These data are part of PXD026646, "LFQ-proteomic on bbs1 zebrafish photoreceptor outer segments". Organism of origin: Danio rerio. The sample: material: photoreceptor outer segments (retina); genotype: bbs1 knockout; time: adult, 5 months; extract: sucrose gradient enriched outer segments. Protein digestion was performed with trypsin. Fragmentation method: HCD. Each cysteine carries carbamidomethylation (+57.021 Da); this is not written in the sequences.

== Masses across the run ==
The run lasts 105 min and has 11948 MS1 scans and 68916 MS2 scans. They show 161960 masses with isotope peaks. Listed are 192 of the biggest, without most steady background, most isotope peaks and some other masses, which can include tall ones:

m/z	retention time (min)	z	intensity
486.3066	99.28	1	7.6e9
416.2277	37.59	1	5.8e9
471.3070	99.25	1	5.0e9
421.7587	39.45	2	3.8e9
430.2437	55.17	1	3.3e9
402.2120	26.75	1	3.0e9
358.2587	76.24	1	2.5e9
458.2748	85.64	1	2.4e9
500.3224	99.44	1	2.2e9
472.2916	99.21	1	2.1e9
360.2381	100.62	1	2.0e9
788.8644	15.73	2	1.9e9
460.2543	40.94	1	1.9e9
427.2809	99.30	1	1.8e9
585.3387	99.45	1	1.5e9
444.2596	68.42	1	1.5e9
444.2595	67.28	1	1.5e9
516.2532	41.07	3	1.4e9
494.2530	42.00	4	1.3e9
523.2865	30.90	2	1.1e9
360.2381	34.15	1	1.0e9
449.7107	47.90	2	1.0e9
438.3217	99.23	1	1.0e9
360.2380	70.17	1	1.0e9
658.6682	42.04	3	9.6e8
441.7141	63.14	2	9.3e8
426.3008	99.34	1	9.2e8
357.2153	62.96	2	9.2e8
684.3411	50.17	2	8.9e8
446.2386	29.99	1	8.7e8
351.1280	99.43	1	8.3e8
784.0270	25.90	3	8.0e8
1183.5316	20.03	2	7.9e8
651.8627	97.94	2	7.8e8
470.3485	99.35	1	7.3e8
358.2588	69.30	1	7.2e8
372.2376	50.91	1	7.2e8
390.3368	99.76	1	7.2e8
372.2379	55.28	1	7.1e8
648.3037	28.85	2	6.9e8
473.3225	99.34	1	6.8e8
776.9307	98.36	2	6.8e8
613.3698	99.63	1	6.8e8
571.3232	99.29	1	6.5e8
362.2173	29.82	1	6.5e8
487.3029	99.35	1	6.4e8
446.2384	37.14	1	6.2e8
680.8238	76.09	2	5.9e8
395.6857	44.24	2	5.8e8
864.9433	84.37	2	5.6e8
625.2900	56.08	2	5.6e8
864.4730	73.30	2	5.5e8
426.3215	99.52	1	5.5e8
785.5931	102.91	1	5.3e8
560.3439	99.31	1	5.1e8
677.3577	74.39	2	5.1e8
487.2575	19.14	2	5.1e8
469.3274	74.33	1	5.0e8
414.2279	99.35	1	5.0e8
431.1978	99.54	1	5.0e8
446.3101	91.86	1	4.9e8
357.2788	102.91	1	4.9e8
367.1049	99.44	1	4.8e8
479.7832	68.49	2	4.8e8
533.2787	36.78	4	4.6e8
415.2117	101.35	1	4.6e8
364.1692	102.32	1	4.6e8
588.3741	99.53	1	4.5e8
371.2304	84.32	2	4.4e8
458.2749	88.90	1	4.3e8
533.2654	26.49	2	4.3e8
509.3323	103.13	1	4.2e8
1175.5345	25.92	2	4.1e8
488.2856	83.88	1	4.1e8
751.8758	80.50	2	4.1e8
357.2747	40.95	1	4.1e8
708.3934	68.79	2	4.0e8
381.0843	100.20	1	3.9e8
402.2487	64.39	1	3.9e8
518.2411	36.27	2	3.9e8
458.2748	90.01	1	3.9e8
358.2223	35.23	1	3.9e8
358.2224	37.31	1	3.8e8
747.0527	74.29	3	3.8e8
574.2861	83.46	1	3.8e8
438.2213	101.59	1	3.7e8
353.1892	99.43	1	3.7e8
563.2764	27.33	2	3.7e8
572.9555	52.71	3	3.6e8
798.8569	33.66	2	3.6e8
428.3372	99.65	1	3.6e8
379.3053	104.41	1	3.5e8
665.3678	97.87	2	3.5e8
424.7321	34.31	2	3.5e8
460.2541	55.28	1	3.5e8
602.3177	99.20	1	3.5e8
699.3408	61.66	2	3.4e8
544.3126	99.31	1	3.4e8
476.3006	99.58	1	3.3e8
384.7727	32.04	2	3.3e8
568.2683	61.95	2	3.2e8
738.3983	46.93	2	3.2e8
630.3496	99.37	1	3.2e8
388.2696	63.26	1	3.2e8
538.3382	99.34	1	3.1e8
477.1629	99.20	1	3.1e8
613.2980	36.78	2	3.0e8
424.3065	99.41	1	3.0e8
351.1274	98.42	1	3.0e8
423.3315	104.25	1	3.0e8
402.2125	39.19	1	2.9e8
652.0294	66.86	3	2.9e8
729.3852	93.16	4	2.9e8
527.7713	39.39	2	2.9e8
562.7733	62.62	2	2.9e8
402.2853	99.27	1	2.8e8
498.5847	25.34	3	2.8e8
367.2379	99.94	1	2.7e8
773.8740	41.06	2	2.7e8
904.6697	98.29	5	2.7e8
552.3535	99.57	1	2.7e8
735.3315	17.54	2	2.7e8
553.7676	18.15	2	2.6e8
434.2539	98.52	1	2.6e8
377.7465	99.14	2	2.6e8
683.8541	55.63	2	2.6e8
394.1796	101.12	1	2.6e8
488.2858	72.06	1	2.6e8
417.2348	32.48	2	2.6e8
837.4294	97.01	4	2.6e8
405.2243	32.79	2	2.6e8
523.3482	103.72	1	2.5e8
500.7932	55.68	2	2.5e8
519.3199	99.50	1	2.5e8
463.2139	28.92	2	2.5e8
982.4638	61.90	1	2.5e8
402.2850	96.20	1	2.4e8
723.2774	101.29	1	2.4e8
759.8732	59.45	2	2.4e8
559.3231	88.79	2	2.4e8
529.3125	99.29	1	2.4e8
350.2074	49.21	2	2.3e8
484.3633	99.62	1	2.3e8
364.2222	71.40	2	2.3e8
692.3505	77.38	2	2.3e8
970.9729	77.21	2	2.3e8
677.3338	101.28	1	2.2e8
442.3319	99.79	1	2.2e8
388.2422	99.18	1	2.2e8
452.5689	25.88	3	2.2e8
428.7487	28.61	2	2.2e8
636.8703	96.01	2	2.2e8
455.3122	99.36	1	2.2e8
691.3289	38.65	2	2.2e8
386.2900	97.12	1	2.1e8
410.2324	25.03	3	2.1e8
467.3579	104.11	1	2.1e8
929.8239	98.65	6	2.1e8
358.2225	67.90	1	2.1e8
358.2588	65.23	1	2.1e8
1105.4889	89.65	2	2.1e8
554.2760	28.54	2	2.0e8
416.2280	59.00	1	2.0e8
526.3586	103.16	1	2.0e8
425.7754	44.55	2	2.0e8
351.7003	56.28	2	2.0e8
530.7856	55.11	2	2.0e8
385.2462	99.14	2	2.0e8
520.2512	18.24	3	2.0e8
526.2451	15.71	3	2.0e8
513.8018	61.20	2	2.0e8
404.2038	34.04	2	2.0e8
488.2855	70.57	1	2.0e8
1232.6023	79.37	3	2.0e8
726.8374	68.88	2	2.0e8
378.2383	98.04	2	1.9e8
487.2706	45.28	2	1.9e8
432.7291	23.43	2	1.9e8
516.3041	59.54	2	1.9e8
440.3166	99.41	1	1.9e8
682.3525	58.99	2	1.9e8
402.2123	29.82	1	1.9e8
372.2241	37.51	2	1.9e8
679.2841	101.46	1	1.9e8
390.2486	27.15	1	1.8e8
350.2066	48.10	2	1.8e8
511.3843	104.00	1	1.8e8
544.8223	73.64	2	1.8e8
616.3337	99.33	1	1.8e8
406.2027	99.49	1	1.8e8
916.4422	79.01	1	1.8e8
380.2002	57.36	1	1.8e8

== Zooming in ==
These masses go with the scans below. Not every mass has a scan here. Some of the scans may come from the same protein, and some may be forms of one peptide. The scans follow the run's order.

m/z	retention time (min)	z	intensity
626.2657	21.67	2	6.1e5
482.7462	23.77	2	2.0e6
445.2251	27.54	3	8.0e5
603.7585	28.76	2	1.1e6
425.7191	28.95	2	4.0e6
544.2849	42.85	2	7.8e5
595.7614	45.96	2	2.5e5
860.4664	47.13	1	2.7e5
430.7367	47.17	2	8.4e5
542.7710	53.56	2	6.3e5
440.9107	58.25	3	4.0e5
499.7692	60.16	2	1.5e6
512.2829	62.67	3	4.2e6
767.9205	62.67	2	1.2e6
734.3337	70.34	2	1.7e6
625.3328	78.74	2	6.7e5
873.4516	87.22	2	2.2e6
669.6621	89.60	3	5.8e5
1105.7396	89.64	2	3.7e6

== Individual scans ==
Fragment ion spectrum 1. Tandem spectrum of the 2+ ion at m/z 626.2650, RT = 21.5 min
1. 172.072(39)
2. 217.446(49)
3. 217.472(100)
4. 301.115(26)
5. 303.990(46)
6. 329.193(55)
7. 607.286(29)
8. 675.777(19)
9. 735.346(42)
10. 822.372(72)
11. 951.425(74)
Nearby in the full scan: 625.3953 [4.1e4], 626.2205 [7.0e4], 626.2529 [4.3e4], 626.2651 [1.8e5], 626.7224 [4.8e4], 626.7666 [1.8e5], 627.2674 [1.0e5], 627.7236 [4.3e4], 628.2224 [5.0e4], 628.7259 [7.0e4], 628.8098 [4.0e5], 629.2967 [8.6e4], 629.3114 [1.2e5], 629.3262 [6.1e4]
Peak labels: {"172.072": "b2", "301.115": "b3", "329.193": "y3", "607.286": "y5", "735.346": "y7", "822.372": "y8", "951.425": "y9"}
Candidates, best first: {"NGEESGAYDGPR": "99%"}

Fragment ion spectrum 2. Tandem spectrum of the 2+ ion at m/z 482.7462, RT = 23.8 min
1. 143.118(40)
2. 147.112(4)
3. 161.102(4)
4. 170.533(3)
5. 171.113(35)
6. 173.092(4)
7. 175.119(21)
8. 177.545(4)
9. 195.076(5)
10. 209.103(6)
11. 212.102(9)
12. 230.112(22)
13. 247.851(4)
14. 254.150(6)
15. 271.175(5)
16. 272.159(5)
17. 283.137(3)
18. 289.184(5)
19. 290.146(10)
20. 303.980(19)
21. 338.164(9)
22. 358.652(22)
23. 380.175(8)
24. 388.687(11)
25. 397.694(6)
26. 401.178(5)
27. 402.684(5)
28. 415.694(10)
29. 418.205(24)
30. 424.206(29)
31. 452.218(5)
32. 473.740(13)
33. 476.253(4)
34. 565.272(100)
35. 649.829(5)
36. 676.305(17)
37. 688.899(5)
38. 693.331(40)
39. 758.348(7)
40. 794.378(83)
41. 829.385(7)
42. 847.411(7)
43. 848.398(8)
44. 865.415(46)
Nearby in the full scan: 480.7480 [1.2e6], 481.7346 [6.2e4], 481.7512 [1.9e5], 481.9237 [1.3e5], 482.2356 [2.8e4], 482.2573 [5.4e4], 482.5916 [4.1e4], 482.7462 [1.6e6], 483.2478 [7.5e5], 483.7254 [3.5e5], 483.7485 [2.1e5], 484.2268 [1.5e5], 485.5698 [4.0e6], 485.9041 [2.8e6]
Peak labels: {"143.118": "a2", "171.113": "b2", "173.092": "int. AT", "175.119": "y1", "212.102": "int. TQ-H2O", "230.112": "int. TQ", "254.150": "b3-H2O", "272.159": "b3", "283.137": "y4++", "290.146": "y2", "338.164": "y5-H2O++", "388.687": "y6-H2O++", "397.694": "y6++", "401.178": "y3-NH3", "418.205": "y3", "424.206": "y7-H2O++", "473.740": "precursor-H2O++", "565.272": "y4", "676.305": "y5-NH3", "693.331": "y5", "794.378": "y6", "847.411": "y7-H2O", "865.415": "y7"}
Candidates, best first: {"VATQFQDR": "99%"}

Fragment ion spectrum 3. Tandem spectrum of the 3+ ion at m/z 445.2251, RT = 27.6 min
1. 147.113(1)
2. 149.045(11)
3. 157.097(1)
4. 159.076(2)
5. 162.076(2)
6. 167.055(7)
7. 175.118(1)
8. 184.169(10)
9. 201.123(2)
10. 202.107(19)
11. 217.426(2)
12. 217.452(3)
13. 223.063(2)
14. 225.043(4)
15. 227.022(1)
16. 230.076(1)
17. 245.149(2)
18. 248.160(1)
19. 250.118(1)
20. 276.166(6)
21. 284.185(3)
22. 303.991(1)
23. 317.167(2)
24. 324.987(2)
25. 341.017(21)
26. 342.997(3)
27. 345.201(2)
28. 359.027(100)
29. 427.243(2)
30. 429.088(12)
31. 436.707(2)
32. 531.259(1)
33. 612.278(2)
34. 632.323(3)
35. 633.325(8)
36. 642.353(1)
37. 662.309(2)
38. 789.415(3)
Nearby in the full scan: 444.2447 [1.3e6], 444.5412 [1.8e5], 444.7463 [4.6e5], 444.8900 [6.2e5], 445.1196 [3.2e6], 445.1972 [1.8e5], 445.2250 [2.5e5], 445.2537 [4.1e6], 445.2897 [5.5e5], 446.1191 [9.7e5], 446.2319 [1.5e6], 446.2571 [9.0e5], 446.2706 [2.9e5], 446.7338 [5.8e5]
Peak labels: {"159.076": "b2", "175.118": "y1", "276.166": "y2", "531.259": "y9++"}
Candidates, best first: {"SALSHTM[Oxidation]VVDTR at M+1": "45%"}

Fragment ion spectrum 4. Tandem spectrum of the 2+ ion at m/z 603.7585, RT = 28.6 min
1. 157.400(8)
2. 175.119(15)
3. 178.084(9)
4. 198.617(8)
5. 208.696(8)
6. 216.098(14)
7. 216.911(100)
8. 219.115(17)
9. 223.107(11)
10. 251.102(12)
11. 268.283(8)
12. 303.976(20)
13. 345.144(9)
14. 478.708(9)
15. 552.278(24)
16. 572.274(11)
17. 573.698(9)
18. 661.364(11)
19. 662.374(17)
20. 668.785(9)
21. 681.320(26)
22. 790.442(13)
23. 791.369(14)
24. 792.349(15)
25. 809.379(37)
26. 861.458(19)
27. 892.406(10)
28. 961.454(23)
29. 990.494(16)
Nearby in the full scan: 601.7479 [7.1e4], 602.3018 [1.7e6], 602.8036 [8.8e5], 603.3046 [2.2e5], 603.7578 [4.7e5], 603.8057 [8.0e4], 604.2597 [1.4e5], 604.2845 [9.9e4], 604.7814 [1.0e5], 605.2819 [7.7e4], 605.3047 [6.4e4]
Peak labels: {"175.119": "y1", "223.107": "a2", "251.102": "b2", "478.708": "y7++", "552.278": "y4", "681.320": "y5", "791.369": "y6-H2O", "792.349": "y6-NH3", "809.379": "y6"}
Candidates, best first: {"YSM[Oxidation]QEEFTR": "99%"}

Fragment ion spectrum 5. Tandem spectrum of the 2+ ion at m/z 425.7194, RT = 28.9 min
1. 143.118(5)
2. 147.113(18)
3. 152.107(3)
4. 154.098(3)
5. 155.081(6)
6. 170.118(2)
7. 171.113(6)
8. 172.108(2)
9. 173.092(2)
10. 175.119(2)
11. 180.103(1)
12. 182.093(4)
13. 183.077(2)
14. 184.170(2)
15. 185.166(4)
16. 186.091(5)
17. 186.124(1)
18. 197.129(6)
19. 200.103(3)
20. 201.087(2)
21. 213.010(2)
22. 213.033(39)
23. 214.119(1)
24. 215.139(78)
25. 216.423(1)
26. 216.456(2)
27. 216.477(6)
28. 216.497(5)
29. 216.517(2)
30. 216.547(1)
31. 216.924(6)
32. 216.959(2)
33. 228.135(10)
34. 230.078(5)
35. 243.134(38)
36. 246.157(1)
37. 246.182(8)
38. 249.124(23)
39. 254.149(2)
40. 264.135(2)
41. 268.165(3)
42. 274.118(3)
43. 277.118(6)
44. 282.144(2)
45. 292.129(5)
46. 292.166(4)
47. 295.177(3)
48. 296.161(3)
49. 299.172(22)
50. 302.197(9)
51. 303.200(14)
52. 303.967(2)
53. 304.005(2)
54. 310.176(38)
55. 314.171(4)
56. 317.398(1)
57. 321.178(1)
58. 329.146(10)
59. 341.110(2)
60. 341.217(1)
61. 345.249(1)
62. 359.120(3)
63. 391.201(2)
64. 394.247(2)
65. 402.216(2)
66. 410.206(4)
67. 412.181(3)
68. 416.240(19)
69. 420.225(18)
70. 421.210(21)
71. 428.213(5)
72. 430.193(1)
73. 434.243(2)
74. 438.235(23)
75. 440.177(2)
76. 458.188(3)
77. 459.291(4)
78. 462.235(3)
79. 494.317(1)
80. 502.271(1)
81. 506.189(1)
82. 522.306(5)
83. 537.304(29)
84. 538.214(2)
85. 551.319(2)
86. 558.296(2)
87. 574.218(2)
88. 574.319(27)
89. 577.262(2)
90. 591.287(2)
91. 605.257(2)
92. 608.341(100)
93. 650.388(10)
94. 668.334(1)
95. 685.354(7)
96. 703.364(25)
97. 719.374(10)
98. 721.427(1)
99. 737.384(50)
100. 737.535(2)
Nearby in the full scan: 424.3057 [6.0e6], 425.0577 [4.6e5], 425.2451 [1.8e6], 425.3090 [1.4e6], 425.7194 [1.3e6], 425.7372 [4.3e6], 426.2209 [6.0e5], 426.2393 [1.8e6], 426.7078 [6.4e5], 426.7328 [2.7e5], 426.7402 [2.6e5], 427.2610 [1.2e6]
Peak labels: {"147.113": "y1", "246.182": "y2", "249.124": "a2", "277.118": "b2", "345.249": "y3", "459.291": "y4", "506.189": "b4", "574.319": "y5", "577.262": "a5", "605.257": "b5", "685.354": "y6-H2O", "703.364": "y6"}
Candidates, best first: {"FEDNVVK": "90%"}
Another precursor seems to contribute: QAIVQYK (2+, m/z 425.25): b2 200.103, y2 310.176, y3 438.235, y4 537.304, y5 650.388, y6 721.427

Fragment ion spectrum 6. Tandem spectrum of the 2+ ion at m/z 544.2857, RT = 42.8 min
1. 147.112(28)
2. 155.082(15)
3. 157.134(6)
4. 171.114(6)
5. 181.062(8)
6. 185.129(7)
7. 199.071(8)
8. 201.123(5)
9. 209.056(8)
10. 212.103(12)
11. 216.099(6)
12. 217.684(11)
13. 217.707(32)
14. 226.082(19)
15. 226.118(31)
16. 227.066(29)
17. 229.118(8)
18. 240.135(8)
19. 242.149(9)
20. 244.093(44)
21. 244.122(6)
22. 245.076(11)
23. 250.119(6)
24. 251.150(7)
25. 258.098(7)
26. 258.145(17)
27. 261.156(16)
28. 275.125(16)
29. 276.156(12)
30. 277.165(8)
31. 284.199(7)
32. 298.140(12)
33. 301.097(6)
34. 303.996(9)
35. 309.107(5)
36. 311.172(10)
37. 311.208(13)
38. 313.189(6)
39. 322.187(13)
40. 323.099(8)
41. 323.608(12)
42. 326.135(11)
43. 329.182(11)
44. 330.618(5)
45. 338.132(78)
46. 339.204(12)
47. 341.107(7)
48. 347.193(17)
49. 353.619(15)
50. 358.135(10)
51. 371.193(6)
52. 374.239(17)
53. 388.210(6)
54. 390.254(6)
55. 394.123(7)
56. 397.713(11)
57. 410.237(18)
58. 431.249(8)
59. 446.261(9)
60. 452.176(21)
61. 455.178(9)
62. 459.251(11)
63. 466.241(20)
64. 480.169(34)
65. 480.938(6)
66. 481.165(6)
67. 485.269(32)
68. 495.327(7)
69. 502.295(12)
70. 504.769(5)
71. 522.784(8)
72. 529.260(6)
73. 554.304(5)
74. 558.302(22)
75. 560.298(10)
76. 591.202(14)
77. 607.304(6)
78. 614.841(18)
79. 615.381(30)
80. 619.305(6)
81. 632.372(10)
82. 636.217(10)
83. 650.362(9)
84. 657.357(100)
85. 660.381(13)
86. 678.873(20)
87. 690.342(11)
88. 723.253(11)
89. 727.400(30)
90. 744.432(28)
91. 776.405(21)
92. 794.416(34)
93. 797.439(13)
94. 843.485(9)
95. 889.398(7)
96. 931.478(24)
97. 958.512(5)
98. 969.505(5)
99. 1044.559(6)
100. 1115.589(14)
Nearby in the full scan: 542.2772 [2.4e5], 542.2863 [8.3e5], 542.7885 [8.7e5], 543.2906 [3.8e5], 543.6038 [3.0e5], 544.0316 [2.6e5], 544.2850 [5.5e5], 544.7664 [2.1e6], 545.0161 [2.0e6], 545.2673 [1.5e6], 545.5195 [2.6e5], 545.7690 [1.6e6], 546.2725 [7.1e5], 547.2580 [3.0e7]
Peak labels: {"147.112": "y1", "227.066": "b2-H2O", "245.076": "b2", "261.156": "y2", "326.135": "b3-H2O", "374.239": "y3", "455.178": "b4-H2O", "485.269": "y4-NH3", "502.295": "y4", "615.381": "y5", "727.400": "y6-NH3", "744.432": "y6", "843.485": "y7", "958.512": "y8"}
Candidates, best first: {"EDVELQLNK": "99%"}

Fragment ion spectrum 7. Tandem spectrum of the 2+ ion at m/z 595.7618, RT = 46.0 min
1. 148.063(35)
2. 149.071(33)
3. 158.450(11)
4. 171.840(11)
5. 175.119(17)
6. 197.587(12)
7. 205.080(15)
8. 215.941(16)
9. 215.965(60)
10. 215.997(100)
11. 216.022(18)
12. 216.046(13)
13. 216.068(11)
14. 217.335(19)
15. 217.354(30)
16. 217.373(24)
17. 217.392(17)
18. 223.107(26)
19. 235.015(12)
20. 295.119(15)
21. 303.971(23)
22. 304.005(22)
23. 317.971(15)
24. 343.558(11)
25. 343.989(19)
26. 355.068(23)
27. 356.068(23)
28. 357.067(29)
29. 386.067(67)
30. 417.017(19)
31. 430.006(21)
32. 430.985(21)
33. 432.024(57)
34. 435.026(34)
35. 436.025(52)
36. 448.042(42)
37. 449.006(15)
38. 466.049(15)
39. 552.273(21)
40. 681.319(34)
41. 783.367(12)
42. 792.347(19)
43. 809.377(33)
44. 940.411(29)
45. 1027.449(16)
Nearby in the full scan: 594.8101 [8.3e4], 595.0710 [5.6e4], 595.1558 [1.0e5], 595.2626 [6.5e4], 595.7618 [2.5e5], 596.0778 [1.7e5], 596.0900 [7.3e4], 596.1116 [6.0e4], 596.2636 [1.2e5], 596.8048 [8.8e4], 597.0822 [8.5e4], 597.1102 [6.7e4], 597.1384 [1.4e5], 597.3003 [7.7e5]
Against scan 4, the neutral mass is about 15.99 Da lighter. The peaks in common include that scan's y1, y4, y5 and y6.
Peak labels: {"175.119": "y1", "223.107": "a2", "552.273": "y4", "681.319": "y5", "792.347": "y6-NH3", "809.377": "y6", "940.411": "y7", "1027.449": "y8"}
Candidates, best first: {"YSMQEEFTR": "99%"}

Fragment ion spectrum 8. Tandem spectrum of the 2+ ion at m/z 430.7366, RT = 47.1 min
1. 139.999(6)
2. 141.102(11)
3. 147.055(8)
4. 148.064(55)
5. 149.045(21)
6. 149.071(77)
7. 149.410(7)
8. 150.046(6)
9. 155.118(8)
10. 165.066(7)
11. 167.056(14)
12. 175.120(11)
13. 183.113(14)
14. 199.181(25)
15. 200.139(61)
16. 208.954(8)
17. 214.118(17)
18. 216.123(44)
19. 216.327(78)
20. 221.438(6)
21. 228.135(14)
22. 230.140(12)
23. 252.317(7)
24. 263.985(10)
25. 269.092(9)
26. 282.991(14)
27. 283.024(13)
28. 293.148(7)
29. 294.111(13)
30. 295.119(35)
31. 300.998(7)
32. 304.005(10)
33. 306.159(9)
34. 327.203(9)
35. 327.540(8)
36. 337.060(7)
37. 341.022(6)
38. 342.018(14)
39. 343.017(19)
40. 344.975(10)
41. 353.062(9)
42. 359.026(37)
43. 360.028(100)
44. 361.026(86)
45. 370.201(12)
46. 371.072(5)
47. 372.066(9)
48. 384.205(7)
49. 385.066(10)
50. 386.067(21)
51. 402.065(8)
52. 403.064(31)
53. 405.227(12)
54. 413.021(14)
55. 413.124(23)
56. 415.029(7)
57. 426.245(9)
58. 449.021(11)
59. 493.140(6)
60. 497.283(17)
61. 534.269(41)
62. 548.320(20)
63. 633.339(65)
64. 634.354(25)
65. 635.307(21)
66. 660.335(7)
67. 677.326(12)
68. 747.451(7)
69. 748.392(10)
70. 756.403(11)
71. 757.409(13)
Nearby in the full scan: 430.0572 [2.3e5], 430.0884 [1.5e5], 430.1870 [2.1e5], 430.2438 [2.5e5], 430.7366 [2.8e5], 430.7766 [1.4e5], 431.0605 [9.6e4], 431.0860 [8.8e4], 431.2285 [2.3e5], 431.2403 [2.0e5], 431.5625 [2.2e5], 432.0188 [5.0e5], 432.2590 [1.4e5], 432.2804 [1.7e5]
Peak labels: {"175.120": "y1", "200.139": "a2", "228.135": "b2", "306.159": "y2", "327.203": "b3", "405.227": "y3", "534.269": "y4", "633.339": "y5"}
Candidates, best first: {"NLVEVMR": "98%"}

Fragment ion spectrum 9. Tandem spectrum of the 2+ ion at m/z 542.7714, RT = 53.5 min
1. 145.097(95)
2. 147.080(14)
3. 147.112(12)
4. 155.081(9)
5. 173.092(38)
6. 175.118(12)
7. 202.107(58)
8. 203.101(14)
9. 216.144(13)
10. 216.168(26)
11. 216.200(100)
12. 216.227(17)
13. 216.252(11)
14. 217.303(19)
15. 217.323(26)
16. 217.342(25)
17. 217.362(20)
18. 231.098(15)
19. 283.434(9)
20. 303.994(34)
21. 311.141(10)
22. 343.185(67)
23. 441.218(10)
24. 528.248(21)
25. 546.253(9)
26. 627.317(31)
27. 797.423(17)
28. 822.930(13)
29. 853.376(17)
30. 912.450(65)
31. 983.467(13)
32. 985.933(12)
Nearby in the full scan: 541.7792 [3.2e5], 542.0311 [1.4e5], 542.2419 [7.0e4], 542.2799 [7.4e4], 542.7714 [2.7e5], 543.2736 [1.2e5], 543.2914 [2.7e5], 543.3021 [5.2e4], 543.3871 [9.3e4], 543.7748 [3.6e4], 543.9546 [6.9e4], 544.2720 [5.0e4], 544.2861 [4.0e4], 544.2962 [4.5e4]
Peak labels: {"145.097": "a2", "147.112": "y1", "155.081": "b2-H2O", "173.092": "b2", "441.218": "y3", "528.248": "y4", "627.317": "y5", "797.423": "y7", "912.450": "y8"}
Candidates, best first: {"TADGIVSYMK": "99%"}

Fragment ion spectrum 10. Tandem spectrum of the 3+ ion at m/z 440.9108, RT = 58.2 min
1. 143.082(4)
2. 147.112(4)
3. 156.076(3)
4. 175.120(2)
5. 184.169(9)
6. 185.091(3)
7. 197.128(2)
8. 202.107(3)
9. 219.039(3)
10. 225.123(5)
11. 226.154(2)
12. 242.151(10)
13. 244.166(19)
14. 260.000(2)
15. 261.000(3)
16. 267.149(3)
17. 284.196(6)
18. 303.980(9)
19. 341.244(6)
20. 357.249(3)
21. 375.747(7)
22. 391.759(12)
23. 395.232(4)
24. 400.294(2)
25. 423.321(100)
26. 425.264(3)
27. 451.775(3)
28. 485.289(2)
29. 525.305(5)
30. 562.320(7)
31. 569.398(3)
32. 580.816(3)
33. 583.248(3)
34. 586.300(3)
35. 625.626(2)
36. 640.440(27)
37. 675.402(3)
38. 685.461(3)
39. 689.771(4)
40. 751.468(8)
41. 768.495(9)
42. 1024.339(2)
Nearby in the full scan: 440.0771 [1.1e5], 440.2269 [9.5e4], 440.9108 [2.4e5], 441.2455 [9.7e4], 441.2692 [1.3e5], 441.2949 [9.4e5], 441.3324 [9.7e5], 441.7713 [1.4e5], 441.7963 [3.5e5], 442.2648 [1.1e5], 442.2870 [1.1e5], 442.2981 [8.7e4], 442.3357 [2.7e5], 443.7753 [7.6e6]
Peak labels: {"143.082": "b2", "175.120": "y1", "425.264": "y3", "451.775": "y7++", "525.305": "y8++", "562.320": "y4", "580.816": "y9-H2O++", "675.402": "y5"}
Candidates, best first: {"AAEFNLLHHLR": "90%"}

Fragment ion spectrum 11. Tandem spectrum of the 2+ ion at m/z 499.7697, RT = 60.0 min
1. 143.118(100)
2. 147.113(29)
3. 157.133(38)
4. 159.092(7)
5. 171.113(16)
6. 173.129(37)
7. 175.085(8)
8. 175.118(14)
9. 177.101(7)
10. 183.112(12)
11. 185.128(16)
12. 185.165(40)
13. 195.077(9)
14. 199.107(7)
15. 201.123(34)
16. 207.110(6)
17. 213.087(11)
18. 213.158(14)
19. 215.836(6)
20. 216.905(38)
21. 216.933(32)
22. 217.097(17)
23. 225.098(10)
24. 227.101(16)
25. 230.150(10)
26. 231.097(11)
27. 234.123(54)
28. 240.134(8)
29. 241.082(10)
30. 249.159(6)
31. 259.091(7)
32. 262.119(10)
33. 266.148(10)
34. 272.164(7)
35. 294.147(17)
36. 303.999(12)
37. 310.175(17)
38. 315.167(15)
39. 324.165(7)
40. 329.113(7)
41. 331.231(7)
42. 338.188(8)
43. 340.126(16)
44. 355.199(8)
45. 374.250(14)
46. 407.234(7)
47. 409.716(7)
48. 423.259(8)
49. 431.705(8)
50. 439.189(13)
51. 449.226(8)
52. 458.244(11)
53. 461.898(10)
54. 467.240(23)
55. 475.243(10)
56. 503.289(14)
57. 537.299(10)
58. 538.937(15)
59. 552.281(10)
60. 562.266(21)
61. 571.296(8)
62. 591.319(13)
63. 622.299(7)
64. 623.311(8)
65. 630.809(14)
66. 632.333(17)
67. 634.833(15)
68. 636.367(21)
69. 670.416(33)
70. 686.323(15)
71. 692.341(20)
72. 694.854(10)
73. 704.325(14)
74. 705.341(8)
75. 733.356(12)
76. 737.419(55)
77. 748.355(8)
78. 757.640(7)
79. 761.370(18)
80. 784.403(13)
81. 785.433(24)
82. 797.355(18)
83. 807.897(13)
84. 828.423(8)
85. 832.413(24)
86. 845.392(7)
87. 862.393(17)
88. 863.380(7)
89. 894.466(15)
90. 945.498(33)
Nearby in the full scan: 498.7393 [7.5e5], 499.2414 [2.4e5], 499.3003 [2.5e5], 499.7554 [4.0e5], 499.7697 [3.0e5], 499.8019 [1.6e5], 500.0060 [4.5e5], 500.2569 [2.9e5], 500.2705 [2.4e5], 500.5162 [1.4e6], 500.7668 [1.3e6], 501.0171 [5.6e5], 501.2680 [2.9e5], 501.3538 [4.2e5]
Peak labels: {"147.113": "y1", "234.123": "a2", "262.119": "b2", "310.175": "y2", "423.259": "y3", "537.299": "y4", "636.367": "y5", "737.419": "y6"}
Candidates, best first: {"NFTVNLYK": "85%", "NFSLNLYK": "5%"}

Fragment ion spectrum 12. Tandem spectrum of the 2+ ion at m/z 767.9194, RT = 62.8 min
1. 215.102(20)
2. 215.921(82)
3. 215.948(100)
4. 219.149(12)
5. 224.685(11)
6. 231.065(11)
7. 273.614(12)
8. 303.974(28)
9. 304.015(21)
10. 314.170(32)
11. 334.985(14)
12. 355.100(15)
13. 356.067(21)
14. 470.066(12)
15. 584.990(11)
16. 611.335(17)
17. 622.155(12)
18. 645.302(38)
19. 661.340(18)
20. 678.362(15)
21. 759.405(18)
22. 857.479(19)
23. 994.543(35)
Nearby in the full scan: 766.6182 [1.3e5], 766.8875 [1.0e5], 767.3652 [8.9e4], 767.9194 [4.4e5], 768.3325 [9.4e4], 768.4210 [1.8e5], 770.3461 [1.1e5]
Peak labels: {"215.102": "b2", "314.170": "b3", "611.335": "y11++", "661.340": "b6-NH3", "678.362": "b6", "759.405": "precursor-NH3++", "857.479": "y8", "994.543": "y9"}
Candidates, best first: {"DVVVQHVNIEGLGR": "90%"}

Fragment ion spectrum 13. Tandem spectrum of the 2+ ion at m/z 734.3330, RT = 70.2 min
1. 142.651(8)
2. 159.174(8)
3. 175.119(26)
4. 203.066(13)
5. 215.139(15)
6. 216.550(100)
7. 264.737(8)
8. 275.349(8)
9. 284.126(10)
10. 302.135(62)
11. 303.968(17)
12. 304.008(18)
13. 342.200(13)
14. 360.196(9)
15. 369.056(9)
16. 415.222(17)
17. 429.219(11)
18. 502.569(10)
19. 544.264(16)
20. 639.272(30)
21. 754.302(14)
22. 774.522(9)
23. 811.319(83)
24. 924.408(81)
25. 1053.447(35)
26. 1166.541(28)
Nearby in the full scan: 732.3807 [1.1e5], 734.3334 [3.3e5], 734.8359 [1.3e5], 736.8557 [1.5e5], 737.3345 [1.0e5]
Peak labels: {"175.119": "y1", "203.066": "b2", "284.126": "b3-H2O", "302.135": "b3", "415.222": "b4", "544.264": "b5", "639.272": "y5", "754.302": "y6", "811.319": "y7", "924.408": "y8", "1053.447": "y9", "1166.541": "y10"}
Candidates, best first: {"SDVLELGDSDFDR": "99%"}

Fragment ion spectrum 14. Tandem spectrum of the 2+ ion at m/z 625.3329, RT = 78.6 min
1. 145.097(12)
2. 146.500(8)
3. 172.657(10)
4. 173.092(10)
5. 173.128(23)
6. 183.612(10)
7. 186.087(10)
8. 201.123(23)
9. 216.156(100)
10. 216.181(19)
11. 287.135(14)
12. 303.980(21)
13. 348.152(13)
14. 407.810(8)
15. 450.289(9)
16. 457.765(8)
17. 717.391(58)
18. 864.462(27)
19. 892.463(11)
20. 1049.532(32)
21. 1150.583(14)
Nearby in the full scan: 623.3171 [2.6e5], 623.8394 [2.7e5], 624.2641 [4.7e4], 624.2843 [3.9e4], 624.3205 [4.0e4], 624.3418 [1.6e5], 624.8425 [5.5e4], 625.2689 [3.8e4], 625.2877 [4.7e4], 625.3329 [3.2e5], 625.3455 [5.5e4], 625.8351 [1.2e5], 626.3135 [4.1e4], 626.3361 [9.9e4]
Peak labels: {"173.128": "a2", "186.087": "int. GQ", "201.123": "b2", "287.135": "int. TGQ", "717.391": "y6", "864.462": "y7", "1049.532": "y9", "1150.583": "y10"}
Candidates, best first: {"VTGQFPWSSLK": "90%"}

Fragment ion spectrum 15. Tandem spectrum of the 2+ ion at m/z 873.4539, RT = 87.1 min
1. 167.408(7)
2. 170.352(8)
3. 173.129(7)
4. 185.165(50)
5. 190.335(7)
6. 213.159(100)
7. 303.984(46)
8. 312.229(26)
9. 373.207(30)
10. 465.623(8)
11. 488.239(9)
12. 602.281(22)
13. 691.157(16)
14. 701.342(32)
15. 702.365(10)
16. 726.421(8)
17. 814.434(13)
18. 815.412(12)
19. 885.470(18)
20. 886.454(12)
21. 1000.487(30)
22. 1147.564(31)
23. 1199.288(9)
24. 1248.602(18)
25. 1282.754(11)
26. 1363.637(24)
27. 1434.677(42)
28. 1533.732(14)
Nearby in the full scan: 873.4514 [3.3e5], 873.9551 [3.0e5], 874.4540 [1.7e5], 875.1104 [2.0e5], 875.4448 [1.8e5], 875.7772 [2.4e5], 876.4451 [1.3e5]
Peak labels: {"185.165": "a2", "213.159": "b2", "312.229": "b3", "373.207": "y3", "488.239": "y4", "602.281": "y5", "701.342": "y6", "814.434": "y7", "815.412": "y15-NH3++", "885.470": "y8", "1000.487": "y9", "1147.564": "y10", "1248.602": "y11", "1363.637": "y12", "1434.677": "y13", "1533.732": "y14"}
Candidates, best first: {"VLVADTFDAIVNDPEK": "99%"}

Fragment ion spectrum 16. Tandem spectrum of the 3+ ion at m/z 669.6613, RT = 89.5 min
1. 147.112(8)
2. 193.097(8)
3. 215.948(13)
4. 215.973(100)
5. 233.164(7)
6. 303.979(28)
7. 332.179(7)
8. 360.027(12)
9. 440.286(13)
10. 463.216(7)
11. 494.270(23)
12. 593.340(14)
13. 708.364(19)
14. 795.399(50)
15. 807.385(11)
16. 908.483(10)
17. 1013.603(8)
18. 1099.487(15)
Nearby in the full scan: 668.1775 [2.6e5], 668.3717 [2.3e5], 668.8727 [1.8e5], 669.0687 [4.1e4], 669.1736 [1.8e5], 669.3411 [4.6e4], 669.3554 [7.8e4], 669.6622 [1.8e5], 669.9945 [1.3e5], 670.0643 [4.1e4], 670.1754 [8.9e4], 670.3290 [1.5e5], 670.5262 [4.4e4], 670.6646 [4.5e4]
Peak labels: {"463.216": "int. LGYE", "494.270": "y4", "593.340": "y5", "708.364": "y6", "795.399": "y7", "807.385": "b7", "908.483": "y8", "1099.487": "b9"}
Candidates, best first: {"TKEDYLGYEISDVFTAR": "90%"}

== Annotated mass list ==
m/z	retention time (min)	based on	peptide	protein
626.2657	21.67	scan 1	NGEESGAYDGPR	pdia7
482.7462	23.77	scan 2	VATQFQDR	pdia7
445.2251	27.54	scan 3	SALSHTM[Oxidation]VVDTR at M+1 (only a guess)	samm50b, if the peptide is right
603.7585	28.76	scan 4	YSM[Oxidation]QEEFTR	pdia7
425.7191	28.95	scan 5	FEDNVVK	pdia7
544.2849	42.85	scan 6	EDVELQLNK	samm50b
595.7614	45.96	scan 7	YSMQEEFTR	pdia7
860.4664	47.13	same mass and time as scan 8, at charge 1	NLVEVMR	samm50b
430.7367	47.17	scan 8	NLVEVMR	samm50b
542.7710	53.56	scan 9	TADGIVSYMK	pdia7
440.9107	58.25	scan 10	AAEFNLLHHLR	lactb2
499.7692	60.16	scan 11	NFTVNLYK	samm50b
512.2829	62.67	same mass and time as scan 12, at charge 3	DVVVQHVNIEGLGR	samm50b
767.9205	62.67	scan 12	DVVVQHVNIEGLGR	samm50b
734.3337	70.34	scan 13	SDVLELGDSDFDR	pdia7
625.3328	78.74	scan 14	VTGQFPWSSLK	samm50b
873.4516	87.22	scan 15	VLVADTFDAIVNDPEK	pdia7
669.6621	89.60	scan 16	TKEDYLGYEISDVFTAR	samm50b
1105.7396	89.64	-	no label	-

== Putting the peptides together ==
- Scans 1, 2, 4, 5, 7, 9, 13 and 15: 7 peptides of Protein disulfide-isomerase (pdia7, Q6NXB9). These scans cover residues 20-32, 100-121, 207-213, 277-284, 327-335 and 371-386 of its 488 residues.
- Scans 6, 8, 11, 12, 14 and 16: 6 peptides of Sorting and assembly machinery component 50 homolog B (samm50b, Q5U3I0). These scans cover residues 44-81, 187-205 and 298-306 of its 469 residues. Scan 3 may belong here too.